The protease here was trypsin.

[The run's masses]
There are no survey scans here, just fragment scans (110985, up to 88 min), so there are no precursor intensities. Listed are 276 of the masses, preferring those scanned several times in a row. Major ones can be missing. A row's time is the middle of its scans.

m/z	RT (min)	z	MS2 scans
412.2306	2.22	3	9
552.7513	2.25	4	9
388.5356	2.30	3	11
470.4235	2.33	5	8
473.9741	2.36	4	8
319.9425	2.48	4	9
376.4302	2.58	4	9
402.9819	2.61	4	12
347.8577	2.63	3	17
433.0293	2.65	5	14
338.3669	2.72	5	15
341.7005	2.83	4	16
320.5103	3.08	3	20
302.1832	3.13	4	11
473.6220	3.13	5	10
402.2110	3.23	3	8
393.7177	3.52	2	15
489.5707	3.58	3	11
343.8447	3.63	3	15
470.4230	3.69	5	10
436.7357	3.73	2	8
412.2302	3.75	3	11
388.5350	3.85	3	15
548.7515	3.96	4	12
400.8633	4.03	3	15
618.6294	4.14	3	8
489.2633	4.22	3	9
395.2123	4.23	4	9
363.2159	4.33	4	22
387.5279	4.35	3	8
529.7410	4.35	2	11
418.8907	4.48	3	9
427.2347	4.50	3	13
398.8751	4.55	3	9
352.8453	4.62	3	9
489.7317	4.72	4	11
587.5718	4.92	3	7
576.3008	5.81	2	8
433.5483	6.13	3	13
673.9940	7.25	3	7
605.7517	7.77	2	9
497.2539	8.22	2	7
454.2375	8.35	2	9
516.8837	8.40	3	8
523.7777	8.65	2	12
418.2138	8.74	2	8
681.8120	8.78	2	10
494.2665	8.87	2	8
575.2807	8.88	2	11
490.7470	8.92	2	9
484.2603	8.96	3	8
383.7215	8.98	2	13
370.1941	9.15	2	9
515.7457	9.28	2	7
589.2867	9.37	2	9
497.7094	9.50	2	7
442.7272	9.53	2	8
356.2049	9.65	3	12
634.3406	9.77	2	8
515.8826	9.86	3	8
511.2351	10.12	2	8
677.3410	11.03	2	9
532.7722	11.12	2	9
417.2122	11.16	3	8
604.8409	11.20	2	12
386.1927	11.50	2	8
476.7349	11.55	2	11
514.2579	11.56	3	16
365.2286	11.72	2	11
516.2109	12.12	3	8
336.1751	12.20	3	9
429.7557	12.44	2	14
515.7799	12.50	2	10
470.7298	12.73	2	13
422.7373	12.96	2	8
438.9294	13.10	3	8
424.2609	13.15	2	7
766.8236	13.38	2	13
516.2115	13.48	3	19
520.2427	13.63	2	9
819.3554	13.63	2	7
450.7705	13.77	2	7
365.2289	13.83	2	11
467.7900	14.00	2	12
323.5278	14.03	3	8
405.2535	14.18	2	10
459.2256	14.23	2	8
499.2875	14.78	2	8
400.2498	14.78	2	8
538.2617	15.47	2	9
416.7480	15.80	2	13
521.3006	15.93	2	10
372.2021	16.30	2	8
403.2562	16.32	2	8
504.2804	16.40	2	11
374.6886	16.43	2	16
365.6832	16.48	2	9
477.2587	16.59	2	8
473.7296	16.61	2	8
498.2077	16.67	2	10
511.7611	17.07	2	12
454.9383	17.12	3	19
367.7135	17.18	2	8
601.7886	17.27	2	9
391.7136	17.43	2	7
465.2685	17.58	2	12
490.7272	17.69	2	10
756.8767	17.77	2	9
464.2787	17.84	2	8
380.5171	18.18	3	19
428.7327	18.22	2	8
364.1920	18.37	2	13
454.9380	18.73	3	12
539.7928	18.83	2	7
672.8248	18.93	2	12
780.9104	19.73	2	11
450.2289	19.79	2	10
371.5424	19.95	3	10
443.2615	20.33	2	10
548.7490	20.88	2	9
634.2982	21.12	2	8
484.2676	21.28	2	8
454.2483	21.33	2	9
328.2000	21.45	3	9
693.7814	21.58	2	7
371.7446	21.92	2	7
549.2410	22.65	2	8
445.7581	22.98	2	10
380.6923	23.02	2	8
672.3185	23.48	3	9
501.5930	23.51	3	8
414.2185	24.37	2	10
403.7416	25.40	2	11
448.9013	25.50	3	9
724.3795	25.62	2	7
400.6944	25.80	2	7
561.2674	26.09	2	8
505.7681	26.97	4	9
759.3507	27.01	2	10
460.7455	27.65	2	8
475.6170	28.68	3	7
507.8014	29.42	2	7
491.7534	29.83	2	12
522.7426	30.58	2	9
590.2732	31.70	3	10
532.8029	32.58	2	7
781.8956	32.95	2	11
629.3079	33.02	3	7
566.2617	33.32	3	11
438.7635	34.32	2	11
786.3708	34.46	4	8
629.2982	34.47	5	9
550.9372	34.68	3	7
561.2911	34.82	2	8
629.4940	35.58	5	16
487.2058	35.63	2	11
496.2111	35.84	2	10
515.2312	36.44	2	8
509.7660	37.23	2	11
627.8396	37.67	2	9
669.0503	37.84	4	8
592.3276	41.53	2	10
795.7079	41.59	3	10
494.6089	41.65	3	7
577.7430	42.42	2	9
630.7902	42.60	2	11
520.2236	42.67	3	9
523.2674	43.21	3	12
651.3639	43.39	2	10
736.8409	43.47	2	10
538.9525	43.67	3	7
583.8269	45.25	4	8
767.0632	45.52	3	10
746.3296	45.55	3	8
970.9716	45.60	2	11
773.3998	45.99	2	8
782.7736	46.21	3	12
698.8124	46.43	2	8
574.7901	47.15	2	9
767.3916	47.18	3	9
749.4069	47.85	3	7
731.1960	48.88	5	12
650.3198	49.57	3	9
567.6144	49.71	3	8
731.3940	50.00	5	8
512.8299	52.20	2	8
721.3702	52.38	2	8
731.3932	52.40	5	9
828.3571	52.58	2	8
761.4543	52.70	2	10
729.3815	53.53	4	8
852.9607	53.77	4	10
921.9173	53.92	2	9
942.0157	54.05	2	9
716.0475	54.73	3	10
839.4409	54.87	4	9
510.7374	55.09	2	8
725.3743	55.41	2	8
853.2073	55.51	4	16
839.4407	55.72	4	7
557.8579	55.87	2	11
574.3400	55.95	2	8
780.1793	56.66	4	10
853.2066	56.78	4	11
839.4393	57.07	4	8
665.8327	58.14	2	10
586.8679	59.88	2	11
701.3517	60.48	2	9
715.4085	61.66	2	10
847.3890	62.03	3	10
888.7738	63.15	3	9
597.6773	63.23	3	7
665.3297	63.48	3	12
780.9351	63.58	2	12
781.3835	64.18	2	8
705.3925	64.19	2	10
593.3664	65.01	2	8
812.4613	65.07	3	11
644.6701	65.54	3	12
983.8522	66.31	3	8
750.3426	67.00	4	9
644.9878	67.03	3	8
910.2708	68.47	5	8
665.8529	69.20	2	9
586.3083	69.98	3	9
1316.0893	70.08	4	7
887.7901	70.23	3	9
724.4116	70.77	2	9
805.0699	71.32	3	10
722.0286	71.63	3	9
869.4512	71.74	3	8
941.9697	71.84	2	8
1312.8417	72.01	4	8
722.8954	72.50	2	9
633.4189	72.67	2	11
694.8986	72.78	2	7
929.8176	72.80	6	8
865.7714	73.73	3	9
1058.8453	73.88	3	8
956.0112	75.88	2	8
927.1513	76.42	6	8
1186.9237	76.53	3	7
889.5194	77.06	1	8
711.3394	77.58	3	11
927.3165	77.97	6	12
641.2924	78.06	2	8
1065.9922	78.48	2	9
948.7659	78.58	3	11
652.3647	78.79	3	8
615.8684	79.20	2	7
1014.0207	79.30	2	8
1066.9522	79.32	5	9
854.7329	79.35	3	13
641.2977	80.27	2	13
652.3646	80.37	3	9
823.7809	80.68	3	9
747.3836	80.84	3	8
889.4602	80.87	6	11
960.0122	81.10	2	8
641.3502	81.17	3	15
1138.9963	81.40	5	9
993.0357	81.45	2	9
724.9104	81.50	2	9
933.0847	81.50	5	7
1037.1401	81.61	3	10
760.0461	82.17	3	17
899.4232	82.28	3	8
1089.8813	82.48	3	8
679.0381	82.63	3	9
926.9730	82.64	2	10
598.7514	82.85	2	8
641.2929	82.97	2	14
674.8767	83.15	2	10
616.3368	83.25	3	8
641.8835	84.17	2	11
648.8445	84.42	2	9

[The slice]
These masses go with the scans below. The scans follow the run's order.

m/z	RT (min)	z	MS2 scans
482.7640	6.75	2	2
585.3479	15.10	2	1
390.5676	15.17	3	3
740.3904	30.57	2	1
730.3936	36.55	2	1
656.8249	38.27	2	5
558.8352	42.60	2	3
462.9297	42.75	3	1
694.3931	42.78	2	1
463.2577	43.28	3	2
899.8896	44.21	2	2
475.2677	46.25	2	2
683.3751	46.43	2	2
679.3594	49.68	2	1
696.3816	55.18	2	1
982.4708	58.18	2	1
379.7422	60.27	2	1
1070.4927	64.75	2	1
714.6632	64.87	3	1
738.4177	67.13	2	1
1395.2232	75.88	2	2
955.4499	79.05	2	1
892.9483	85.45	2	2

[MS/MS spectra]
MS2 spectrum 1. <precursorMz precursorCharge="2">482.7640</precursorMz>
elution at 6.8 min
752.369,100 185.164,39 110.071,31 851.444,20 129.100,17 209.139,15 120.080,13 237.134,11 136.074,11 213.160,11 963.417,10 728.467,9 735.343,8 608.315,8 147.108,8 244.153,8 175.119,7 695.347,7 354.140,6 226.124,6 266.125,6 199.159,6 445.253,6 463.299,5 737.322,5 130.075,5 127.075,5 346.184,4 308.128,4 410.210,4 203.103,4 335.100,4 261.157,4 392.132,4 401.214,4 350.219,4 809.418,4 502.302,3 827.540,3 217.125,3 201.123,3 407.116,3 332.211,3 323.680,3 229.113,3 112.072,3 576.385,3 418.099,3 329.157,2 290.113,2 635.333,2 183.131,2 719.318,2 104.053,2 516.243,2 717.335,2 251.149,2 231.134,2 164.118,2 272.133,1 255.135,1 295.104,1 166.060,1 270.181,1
Peaks accounted for:
- y1 +R, 175.119
- y3 +GN, 346.184
- y4 +V, 445.253
- y5 +Y, 608.315
- y6 +S, 695.347
- y7 +G, 752.369
- y8 +V, 851.444
- b2 +IV, 213.160
- b3 +G, 270.181
- y2-NH3, 272.133
- y3-NH3, 329.157
- y7-NH3, 735.343
- a2, 185.164
- immonium Y, 136.074
What it could be:
* IVGSYVGNR	99%

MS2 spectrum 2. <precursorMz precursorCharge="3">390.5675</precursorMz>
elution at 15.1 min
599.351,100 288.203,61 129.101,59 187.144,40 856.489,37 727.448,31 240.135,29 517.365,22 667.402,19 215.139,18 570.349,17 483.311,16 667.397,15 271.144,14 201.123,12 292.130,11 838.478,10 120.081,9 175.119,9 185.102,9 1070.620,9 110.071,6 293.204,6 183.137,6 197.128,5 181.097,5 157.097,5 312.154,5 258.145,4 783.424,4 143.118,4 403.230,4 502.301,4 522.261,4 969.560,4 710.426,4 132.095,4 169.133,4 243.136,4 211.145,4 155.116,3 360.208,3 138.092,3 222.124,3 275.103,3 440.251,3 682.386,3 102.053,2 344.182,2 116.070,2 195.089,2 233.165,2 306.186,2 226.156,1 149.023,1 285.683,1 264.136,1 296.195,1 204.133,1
Peaks accounted for:
- y1 +R, 175.119
- y2 +L, 288.203
- y3 +D, 403.230
- y4 +V, 502.301
- y5 +P, 599.351
- y6 +K, 727.448
- y7 +E, 856.489
- y9 +TI, 1070.620
- b2 +VT, 201.123
- y6-NH3, 710.426
- y7-H2O, 838.478
- b3-H2O, 296.195
- internal PV-CO, 169.133
- internal TI-CO, 187.144
- internal PV, 197.128
- internal TI, 215.139
- internal KP, 226.156
- internal EK-H2O, 240.135
- internal IE, 243.136
- internal EK, 258.145
- internal PVD, 312.154
- internal TIE, 344.182
- internal KPVD, 440.251
What it could be:
* VTIEKPVDLR	99%

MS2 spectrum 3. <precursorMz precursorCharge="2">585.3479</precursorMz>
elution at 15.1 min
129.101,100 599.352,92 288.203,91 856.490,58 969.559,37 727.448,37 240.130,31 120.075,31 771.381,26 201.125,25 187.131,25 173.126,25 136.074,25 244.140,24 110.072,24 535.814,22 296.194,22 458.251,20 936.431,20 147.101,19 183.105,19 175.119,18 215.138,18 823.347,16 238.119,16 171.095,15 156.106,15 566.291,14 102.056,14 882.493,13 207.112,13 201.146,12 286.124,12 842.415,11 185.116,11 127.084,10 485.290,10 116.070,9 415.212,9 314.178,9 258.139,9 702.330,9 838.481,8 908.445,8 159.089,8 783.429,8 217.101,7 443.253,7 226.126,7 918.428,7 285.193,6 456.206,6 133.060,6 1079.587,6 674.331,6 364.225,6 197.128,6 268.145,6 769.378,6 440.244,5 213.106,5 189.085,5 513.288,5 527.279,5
The same neutral mass as scan 2, at another charge and at about the same time. Shared peaks include that scan's b2, y1, y2, y5, y6 and y7.
Peaks accounted for:
- y1 +R, 175.119
- y2 +L, 288.203
- y5 +PVD, 599.352
- y6 +K, 727.448
- y6++, 364.225
- y7 +E, 856.490
- y8++ +I, 485.290
- y9++ +T, 535.814
- b2 +VT, 201.125
- b4 +IE, 443.253
- b8, 882.493
- y7-H2O, 838.481
- b3-H2O, 296.194
- a2, 173.126
- internal PV, 197.128
- internal TI, 215.138
- immonium E, 102.056
What it could be:
* VTIEKPVDLR	99%

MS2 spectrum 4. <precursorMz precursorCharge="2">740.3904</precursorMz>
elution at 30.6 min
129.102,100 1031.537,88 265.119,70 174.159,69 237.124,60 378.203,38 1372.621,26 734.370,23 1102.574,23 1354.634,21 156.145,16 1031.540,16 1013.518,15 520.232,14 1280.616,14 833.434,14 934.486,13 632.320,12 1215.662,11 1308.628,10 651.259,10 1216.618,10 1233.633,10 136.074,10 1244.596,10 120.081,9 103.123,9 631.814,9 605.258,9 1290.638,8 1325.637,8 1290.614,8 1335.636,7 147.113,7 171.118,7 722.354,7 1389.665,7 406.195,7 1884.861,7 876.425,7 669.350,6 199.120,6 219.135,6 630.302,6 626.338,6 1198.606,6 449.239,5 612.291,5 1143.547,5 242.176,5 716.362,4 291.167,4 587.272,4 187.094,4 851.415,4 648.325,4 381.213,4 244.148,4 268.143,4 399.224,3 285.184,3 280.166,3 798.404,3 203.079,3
Peaks accounted for:
- y1 +K, 147.113
- y3 +GS, 291.167
- y4 +N[+0.9840], 406.195
- y5 +N, 520.232
- y7 +TL, 734.370
- y8 +V, 833.434
- y9 +T, 934.486
- y10 +P, 1031.537
- y11 +A, 1102.574
- y12 +L, 1215.662
- b2 +TY, 265.119
- b3 +L, 378.203
- b4 +A, 449.239
- y1-H2O, 129.102
- y7-H2O, 716.362
- y10-H2O, 1013.518
- a2, 237.124
- internal PTVT, 399.224
- immonium Y, 136.074
What it could be:
* TYLAPTVTLNN[+0.9840]GSK	98%

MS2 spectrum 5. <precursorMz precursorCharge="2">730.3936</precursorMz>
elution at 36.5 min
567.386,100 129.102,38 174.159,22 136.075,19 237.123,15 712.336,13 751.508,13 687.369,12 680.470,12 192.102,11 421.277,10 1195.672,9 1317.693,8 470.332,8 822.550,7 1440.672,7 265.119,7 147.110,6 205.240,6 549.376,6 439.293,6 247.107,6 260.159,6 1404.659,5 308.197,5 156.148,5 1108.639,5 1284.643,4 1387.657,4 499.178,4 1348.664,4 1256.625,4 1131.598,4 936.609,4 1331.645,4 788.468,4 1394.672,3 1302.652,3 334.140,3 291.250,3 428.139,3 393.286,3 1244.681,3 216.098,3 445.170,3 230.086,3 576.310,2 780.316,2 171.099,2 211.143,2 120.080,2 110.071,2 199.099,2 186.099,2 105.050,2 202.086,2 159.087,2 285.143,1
Peaks accounted for:
- y1 +K, 147.110
- y4 +PLI, 470.332
- y5 +P, 567.386
- y6 +I, 680.470
- y7 +A, 751.508
- y8 +A, 822.550
- y11 +GDN, 1108.639
- y12 +S, 1195.672
- b2 +YT, 265.119
- b8, 780.316
- y1-H2O, 129.102
- b2-H2O, 247.107
- b3-H2O, 334.140
- a2, 237.123
- internal IP, 211.143
- internal IPP, 308.197
- immonium Y, 136.075
What it could be:
* YTSGDNAAIPPLIK	99%

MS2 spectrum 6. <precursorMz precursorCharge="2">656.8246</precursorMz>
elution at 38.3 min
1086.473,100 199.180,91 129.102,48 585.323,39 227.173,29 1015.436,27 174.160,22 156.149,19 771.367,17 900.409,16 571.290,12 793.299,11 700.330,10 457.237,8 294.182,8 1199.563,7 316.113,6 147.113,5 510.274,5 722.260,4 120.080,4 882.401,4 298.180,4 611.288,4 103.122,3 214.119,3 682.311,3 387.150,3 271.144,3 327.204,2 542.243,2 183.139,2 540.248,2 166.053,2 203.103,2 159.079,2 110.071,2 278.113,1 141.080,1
Peaks accounted for:
- y1 +K, 147.113
- y2 +F, 294.182
- y4 +NY, 571.290
- y5 +E, 700.330
- y6 +A, 771.367
- y7 +E, 900.409
- y8 +D, 1015.436
- y9 +A, 1086.473
- y10 +I, 1199.563
- b2 +LI, 227.173
- y1-H2O, 129.102
- y7-H2O, 882.401
- a2, 199.180
- internal NY, 278.113
- internal ADE, 316.113
- internal ADEA, 387.150
- immonium F, 120.080
What it could be:
* LIADEAENYFK	99%

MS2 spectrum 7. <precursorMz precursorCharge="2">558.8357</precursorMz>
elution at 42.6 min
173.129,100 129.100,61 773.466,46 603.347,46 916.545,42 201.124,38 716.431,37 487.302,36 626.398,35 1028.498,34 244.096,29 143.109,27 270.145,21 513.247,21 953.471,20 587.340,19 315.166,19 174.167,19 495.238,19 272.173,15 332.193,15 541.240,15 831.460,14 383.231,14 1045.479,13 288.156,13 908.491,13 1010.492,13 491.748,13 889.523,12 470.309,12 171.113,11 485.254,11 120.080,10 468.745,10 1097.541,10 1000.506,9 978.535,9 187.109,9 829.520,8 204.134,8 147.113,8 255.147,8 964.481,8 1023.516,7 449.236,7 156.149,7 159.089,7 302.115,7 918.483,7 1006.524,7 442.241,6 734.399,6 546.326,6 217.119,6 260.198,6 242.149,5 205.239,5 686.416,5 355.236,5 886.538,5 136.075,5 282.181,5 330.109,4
Peaks accounted for:
- y1 +K, 147.113
- y2 +G, 204.134
- y3 +Q, 332.193
- y5 +TI, 546.326
- y6 +G, 603.347
- y7 +L, 716.431
- y8 +L, 829.520
- y9 +S, 916.545
- b2 +SI, 201.124
- b3 +S, 288.156
- y2-NH3, 187.109
- y3-NH3, 315.166
- b3-H2O, 270.145
- b4-H2O, 383.231
- a2, 173.129
What it could be:
* SISLLGTIQGK	99%

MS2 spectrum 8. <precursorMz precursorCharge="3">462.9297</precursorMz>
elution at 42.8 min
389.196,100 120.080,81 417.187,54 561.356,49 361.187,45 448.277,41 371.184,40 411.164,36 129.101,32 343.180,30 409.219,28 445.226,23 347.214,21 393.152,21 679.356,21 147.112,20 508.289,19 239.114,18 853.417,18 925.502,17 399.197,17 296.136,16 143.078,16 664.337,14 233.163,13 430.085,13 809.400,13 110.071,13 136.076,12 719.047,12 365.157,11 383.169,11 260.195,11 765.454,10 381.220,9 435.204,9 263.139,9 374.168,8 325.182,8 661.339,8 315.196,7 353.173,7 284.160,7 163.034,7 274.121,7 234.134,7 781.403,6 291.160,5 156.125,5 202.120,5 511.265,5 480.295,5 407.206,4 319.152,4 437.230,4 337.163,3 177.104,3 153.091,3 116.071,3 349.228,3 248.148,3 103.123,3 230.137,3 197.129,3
Peaks accounted for:
- y1 +K, 147.112
- y2 +L, 260.195
- y4 +TS, 448.277
- y5 +L, 561.356
- y7 +GF, 765.454
- b2 +TH, 239.114
- b3 +G, 296.136
- b4 +L, 409.219
- b5 +V, 508.289
- b7 +NG, 679.356
- y1-H2O, 129.101
- b7-H2O, 661.339
- b8-NH3, 809.400
- a5, 480.295
- immonium H, 110.071
- immonium F, 120.080
What it could be:
* THGLVNGFLTSLK	99%

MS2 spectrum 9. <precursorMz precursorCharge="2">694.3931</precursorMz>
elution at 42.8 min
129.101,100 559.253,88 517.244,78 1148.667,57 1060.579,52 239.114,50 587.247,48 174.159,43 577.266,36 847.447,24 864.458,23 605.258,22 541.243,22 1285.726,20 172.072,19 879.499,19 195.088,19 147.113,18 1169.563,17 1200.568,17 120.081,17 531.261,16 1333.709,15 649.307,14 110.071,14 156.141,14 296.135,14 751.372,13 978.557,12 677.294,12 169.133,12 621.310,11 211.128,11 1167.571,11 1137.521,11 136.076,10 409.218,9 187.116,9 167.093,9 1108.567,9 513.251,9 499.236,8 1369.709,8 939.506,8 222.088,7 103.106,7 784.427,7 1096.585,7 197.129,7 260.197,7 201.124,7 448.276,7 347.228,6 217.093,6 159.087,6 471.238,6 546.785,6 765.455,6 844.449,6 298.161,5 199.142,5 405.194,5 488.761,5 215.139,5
Peaks accounted for:
- y1 +K, 147.113
- y2 +L, 260.197
- y3 +S, 347.228
- y4 +T, 448.276
- y7 +GFL, 765.455
- y8 +N, 879.499
- y9 +V, 978.557
- y11 +GL, 1148.667
- y12 +H, 1285.726
- b2 +TH, 239.114
- b3 +G, 296.135
- b4 +L, 409.218
- b9, 939.506
- y1-H2O, 129.101
- immonium H, 110.071
- immonium F, 120.081
What it could be:
* THGLVNGFLTSLK isolated at M+1	99%

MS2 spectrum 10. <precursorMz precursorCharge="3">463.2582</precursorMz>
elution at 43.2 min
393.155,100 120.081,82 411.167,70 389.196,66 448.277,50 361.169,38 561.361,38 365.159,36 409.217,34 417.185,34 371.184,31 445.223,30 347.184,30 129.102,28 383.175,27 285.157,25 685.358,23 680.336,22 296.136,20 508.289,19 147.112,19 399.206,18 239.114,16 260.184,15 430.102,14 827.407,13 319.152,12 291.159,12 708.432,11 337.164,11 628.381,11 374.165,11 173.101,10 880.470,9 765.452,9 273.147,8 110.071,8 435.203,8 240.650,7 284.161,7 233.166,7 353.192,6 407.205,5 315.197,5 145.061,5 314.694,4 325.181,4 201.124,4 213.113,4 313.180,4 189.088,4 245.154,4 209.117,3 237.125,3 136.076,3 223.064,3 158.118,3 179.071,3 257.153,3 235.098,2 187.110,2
Relative to scan 8, the neutral mass is about 0.99 Da heavier. The peaks in common include scan 8's b2, b3, b4, b5, y1, y4, y5 and y7. Moved by the same mass: that scan's b7 to 680.336.
Peaks accounted for:
- y1 +K, 147.112
- y4 +TSL, 448.277
- y5 +L, 561.361
- y6 +F, 708.432
- y7 +G, 765.452
- y8 +N[+0.9840], 880.470
- b2 +TH, 239.114
- b3 +G, 296.136
- b4 +L, 409.217
- b5 +V, 508.289
- b7 +N[+0.9840]G, 680.336
- b8 +F, 827.407
- y1-H2O, 129.102
- immonium H, 110.071
- immonium F, 120.081
What it could be:
* THGLVN[+0.9840]GFLTSLK	99%

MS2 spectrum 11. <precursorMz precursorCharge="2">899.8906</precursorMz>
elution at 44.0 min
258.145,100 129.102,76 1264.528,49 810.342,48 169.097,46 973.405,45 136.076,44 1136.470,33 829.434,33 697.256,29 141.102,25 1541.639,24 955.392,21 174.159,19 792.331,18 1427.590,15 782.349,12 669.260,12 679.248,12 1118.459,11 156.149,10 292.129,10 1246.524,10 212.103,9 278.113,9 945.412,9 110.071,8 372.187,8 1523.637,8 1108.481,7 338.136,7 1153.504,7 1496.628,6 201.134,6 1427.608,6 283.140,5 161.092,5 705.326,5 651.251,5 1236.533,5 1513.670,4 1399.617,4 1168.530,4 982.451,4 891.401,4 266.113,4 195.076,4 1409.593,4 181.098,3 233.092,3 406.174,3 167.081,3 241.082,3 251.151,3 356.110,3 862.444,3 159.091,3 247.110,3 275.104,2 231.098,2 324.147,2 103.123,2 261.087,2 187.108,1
Peaks accounted for:
- y2 +AA, 161.092
- y3 +P, 258.145
- y4 +N, 372.187
- b5, 697.256
- b6 +L, 810.342
- b7 +Y, 973.405
- b8 +Y, 1136.470
- b9 +Q, 1264.528
- b10 +Y, 1427.590
- b11 +N, 1541.639
- b2-H2O, 241.082
- b3-H2O, 356.110
- b5-H2O, 679.248
- b6-H2O, 792.331
- b7-H2O, 955.392
- b8-H2O, 1118.459
- b9-H2O, 1246.524
- b10-H2O, 1409.593
- a2, 231.098
- a5, 669.260
- a6, 782.349
- a7, 945.412
- a8, 1108.481
- a9, 1236.533
- internal PA-CO, 141.102
- internal PA, 169.097
- internal NP, 212.103
- internal HL, 251.151
- internal YN, 278.113
- internal NPA, 283.140
- internal YQ, 292.129
- internal WH, 324.147
- internal QYN, 406.174
- immonium H, 110.071
- immonium Y, 136.076
- immonium W, 159.091
What it could be:
* EEDWHLYYQYNPAA	99%

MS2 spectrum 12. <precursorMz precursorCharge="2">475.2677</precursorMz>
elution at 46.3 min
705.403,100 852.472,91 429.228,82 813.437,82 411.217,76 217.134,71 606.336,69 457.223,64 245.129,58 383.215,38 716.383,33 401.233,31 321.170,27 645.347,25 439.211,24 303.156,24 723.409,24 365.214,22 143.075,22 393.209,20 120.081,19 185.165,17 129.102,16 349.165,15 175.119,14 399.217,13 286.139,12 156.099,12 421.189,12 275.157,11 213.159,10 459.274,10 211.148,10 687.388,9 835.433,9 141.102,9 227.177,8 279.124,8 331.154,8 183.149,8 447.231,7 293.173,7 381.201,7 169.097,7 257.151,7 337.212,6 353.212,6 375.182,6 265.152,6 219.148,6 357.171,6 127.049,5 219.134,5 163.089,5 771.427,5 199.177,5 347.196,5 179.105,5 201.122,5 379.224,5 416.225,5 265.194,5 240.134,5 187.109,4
Peaks accounted for:
- y1 +R, 175.119
- y5, 606.336
- y6 +V, 705.403
- y7 +F, 852.472
- b2 +PF, 245.129
- a2, 217.134
- immonium F, 120.081
What it could be:
* PFVFNLGR	99%

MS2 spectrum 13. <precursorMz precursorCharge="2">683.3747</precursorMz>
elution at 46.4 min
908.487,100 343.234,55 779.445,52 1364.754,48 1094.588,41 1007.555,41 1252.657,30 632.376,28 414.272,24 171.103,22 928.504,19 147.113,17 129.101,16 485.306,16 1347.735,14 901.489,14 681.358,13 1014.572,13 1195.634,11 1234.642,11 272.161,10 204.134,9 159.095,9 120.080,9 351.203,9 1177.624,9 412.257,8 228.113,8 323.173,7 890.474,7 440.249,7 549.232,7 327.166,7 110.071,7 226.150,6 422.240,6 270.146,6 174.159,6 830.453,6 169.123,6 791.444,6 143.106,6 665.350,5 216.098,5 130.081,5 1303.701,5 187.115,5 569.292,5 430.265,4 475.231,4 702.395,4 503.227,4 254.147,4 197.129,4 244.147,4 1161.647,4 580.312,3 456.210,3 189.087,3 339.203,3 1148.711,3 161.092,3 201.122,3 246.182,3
Peaks accounted for:
- y1 +K, 147.113
- y2 +V, 246.182
- y3 +P, 343.234
- y4 +A, 414.272
- y5 +A, 485.306
- y6 +F, 632.376
- y7 +F, 779.445
- y8 +E, 908.487
- y9 +V, 1007.555
- y10 +S, 1094.588
- y11 +T, 1195.634
- y12 +G, 1252.657
- b3 +LGT, 272.161
- y1-H2O, 129.101
- y8-H2O, 890.474
- y11-H2O, 1177.624
- y12-H2O, 1234.642
- b3-H2O, 254.147
- b5-H2O, 440.249
- b6-H2O, 569.292
- internal TS-CO, 161.092
- internal TS, 189.087
- internal PV, 197.129
- internal AAPV, 339.203
- immonium F, 120.080
What it could be:
* LGTSVEFFAAPVK	99%

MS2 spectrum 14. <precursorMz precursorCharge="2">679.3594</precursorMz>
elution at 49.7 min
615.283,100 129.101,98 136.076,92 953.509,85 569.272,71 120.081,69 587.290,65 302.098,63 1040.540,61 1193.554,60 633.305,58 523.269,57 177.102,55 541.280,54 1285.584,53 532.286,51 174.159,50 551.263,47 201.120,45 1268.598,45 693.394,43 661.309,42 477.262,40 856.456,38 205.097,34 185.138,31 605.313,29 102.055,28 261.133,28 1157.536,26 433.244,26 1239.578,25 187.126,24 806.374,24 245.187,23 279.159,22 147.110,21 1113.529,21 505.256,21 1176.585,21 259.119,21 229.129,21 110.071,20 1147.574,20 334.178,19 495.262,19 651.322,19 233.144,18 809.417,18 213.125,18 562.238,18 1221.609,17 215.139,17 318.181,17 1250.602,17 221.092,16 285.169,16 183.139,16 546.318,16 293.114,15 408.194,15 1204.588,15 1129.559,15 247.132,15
Peaks accounted for:
- y4, 433.244
- y6 +FI, 693.394
- y7 +Y, 856.456
- y8 +P, 953.509
- y8++, 477.262
- y9 +S, 1040.540
- b2 +GF, 205.097
- b3 +I, 318.181
- y1-H2O, 129.101
- a2, 177.102
- internal PYF, 408.194
- immonium F, 120.081
- immonium Y, 136.076
What it could be:
* GFISPYFITNAK	99%

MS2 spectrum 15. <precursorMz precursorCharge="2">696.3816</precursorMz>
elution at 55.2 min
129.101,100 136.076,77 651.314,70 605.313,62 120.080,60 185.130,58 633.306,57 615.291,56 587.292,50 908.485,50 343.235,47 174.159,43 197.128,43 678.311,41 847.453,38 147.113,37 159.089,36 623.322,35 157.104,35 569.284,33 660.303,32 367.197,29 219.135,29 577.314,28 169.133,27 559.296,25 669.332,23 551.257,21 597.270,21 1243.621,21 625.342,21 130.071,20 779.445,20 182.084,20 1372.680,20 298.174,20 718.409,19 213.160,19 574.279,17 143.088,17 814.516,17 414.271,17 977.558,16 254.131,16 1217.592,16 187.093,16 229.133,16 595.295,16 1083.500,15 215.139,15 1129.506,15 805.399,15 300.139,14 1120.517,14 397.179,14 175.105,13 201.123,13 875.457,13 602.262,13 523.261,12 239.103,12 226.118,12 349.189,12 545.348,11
Relative to scan 13, this peptide measures about 26.01 Da heavier. Shared peaks include that scan's y1, y3, y4, y7 and y8. Moved by the same mass: that scan's b3 to 298.174.
Peaks accounted for:
- y1 +K, 147.113
- y3 +PV, 343.235
- y4 +A, 414.271
- y7 +FFA, 779.445
- y8 +E, 908.485
- b2 +[+26.0157]-LG, 197.128
- b3 +T, 298.174
- y1-H2O, 129.101
- b4-H2O, 367.197
- a2, 169.133
- immonium F, 120.080
What it could be:
* [+26.0157]-LGTSVEFFAAPVK	85%
* something else	15%

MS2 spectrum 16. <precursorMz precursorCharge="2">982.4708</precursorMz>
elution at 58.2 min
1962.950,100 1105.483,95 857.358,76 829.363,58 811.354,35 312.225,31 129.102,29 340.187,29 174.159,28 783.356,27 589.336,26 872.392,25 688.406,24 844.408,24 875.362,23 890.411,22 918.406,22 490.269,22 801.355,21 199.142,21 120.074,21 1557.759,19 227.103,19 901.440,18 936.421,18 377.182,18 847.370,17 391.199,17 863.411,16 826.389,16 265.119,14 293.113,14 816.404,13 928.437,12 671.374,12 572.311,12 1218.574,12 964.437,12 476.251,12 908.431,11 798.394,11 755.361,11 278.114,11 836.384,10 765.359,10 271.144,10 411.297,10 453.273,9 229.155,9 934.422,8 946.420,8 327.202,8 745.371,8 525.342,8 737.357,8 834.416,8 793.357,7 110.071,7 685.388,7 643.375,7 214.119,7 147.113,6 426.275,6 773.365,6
Peaks accounted for:
- y1 +K, 147.113
- y10, 1105.483
- y11 +L, 1218.574
- y14 +PEL, 1557.759
- b2 +EY, 293.113
- b6, 745.371
- y1-H2O, 129.102
- y16-H2O++, 908.431
- a2, 265.119
- p, 1962.950
What it could be:
* EYLPELLPGMNDEDLSK isolated at M+1	60%
* something else	40%

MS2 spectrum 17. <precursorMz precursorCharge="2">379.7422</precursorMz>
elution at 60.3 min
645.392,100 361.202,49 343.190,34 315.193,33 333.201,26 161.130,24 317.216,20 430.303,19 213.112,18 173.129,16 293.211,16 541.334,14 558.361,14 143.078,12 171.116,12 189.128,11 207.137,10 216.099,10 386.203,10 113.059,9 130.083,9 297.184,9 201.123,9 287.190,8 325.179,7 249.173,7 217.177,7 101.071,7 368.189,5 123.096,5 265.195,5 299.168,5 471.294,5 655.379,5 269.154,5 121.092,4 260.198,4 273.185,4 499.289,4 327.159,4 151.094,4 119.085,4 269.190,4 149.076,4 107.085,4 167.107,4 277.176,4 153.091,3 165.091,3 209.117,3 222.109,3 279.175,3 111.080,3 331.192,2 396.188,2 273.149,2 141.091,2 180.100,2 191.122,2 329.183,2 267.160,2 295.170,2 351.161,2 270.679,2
Peaks accounted for:
- y2 +IK, 260.198
- y3 +G, 317.216
- y4 +L, 430.303
- y5 +Q, 558.361
- y6 +S, 645.392
- b2 +LS, 201.123
- b3 +Q, 329.183
- b5 +LG, 499.289
- y5-NH3, 541.334
- a2, 173.129
- a5, 471.294
- internal SQLG, 386.203
- immonium Q, 101.071
What it could be:
* LSQLGIK	95%

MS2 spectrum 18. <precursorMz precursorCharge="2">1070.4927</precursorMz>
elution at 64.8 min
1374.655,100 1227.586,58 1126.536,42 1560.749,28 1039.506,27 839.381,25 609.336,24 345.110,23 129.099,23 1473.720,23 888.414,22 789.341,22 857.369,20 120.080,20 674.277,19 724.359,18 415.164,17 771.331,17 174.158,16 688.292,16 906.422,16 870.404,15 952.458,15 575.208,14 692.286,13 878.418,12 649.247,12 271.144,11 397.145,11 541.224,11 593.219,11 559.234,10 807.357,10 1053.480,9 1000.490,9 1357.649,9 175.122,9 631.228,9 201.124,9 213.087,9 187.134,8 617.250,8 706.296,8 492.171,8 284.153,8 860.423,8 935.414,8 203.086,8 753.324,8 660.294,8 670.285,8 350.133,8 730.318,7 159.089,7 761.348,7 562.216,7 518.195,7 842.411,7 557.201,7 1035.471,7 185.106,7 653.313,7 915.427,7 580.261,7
Peaks accounted for:
- y1 +R, 175.122
- y5, 609.336
- y6 +D, 724.359
- y7 +D, 839.381
- y9 +SI, 1039.506
- y10 +S, 1126.536
- y11 +T, 1227.586
- y12 +F, 1374.655
- y13 +V, 1473.720
- y14 +S, 1560.749
- b2-H2O, 213.087
- b5-H2O, 562.216
- b6-H2O, 649.247
- internal SI, 201.124
- internal SDF, 350.133
- immonium F, 120.080
What it could be:
* ETSDFSVFTSSIDDAYSLR	99%

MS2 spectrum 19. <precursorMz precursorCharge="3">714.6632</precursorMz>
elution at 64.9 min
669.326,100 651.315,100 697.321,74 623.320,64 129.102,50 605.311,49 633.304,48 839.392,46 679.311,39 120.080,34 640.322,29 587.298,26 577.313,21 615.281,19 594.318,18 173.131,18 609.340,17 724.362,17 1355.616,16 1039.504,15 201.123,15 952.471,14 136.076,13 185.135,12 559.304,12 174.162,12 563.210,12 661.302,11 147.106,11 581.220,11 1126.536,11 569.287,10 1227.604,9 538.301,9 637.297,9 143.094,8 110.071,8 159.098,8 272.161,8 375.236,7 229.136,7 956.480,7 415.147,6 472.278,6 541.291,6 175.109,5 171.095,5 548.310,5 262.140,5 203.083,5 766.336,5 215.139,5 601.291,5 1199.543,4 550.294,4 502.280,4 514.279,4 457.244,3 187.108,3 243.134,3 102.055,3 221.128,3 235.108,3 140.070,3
Peaks accounted for:
- y3 +SLR, 375.236
- y4 +Y, 538.301
- y5 +A, 609.340
- y6 +D, 724.362
- y7 +D, 839.392
- y8 +I, 952.471
- y9 +S, 1039.504
- y10 +S, 1126.536
- y11 +T, 1227.604
- y17+++, 637.297
- b7, 766.336
- y12-NH3++, 679.311
- b4-H2O, 415.147
- a1, 102.055
- immonium F, 120.080
- immonium Y, 136.076
What it could be:
* ETSDFSVFTSSIDDAYSLR isolated at M+2	99%

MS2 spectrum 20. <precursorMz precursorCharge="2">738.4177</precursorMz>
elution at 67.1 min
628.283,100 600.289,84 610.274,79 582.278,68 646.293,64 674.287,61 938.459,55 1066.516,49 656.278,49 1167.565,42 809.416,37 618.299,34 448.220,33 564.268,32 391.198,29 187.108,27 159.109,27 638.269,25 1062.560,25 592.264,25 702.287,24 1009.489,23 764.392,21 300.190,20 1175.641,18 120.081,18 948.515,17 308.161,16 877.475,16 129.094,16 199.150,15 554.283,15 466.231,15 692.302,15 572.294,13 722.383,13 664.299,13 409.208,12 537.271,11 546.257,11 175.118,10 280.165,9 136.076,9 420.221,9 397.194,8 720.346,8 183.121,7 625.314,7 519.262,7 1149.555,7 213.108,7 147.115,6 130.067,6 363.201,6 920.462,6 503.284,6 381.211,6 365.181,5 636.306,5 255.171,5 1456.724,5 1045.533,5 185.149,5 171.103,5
Peaks accounted for:
- y1 +K, 147.115
- y4 +DLQ, 503.284
- y6 +FN, 764.392
- y7 +L, 877.475
- y8 +A, 948.515
- y9 +N, 1062.560
- y10 +L, 1175.641
- b2 +SV, 187.108
- b3 +I, 300.190
- y5-NH3, 600.289
- y9-NH3, 1045.533
- immonium F, 120.081
What it could be:
* SVILNALFNDLQK isolated at M+1	99%

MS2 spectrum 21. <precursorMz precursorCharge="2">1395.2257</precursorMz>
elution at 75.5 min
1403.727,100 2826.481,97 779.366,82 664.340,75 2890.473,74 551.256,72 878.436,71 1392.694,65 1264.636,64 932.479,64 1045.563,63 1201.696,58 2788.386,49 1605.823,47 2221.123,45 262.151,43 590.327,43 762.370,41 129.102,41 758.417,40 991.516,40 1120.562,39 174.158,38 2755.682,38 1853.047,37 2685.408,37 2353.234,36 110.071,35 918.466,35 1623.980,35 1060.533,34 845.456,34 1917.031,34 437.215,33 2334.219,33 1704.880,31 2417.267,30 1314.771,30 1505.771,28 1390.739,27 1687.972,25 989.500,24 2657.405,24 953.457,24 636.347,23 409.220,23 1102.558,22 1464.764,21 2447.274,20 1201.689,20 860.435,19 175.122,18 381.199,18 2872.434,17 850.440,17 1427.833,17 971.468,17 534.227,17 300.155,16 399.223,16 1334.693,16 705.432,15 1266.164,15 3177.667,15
Peaks accounted for:
- y1 +R, 175.122
- y5, 590.327
- y7 +GN[+0.9840], 762.370
- y9 +GV, 918.466
- y10 +A, 989.500
- y11 +A, 1060.533
- y13 +GF, 1264.636
- y14 +Q, 1392.694
- y15 +I, 1505.771
- b3 +ELG, 300.155
- b4 +V, 399.223
- b10, 971.468
- b10-H2O, 953.457
What it could be:
* ELGVLADGDTIVTIQGFAAGVGN[+0.9840]SNTLR	85%
* something else	15%

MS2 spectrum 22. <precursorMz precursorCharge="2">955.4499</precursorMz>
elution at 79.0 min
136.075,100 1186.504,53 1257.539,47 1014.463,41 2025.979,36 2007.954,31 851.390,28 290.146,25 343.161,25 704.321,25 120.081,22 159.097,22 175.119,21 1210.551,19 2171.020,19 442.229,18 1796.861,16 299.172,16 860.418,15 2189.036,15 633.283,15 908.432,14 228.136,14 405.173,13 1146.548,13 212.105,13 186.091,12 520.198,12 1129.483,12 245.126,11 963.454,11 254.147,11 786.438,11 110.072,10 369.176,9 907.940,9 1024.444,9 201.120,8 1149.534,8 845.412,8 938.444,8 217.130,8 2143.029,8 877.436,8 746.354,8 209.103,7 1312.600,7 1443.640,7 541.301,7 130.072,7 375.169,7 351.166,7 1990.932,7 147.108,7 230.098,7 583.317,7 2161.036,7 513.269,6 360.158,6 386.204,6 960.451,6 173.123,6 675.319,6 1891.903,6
Peaks accounted for:
- y5, 675.319
- y6 +A, 746.354
- y8 +DY, 1024.444
- y10 +SV, 1210.551
- b2 +IN, 228.136
- b3 +D, 343.161
- y8-CH4SO, 960.451
- b10-H2O, 1146.548
- internal DPF, 360.158
- immonium F, 120.081
- immonium Y, 136.075
What it could be:
* INDPFISVDYAAYM[+15.9949]FK	75%
* something else	25%

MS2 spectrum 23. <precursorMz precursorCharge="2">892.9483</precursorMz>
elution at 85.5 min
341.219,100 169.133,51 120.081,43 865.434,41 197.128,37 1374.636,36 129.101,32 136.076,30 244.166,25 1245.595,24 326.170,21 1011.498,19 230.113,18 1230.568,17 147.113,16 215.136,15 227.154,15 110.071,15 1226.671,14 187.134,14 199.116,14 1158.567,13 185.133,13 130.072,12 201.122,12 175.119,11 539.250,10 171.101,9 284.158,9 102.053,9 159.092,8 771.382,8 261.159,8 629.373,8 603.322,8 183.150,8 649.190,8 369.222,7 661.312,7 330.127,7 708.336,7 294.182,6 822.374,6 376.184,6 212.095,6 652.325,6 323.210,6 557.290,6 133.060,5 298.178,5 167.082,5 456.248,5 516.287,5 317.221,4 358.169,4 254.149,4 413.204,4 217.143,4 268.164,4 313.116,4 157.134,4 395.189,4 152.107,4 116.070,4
Peaks accounted for:
- y1 +K, 147.113
- y2 +P, 244.166
- y3 +P, 341.219
- y4 +D, 456.248
- y5 +F, 603.322
- y8 +FNF, 1011.498
- y9 +F, 1158.567
- y10 +S, 1245.595
- y11 +E, 1374.636
- b2 +LT, 215.136
- y1-H2O, 129.101
- y3-H2O, 323.210
- b2-H2O, 197.128
- b3-H2O, 294.182
- internal TPV, 298.178
- internal PVE, 326.170
- internal PVES, 413.204
- immonium F, 120.081
What it could be:
* LTPVESFFNFFDPPK	99%

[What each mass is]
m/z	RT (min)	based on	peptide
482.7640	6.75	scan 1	IVGSYVGNR
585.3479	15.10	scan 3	VTIEKPVDLR
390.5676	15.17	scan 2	VTIEKPVDLR
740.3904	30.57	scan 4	TYLAPTVTLNN[+0.9840]GSK
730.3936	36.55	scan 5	YTSGDNAAIPPLIK
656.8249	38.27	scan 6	LIADEAENYFK
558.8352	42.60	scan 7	SISLLGTIQGK
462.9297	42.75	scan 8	THGLVNGFLTSLK
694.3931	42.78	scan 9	THGLVNGFLTSLK isolated at M+1
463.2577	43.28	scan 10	THGLVN[+0.9840]GFLTSLK
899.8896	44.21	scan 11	EEDWHLYYQYNPAA
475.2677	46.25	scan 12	PFVFNLGR
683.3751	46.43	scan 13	LGTSVEFFAAPVK
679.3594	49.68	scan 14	GFISPYFITNAK
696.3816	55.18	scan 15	[+26.0157]-LGTSVEFFAAPVK
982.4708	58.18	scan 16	EYLPELLPGMNDEDLSK isolated at M+1 (uncertain)
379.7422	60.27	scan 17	LSQLGIK
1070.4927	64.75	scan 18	ETSDFSVFTSSIDDAYSLR
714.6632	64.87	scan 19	ETSDFSVFTSSIDDAYSLR isolated at M+2
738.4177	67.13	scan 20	SVILNALFNDLQK isolated at M+1
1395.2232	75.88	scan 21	ELGVLADGDTIVTIQGFAAGVGN[+0.9840]SNTLR
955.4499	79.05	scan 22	INDPFISVDYAAYM[+15.9949]FK (uncertain)
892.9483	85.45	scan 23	LTPVESFFNFFDPPK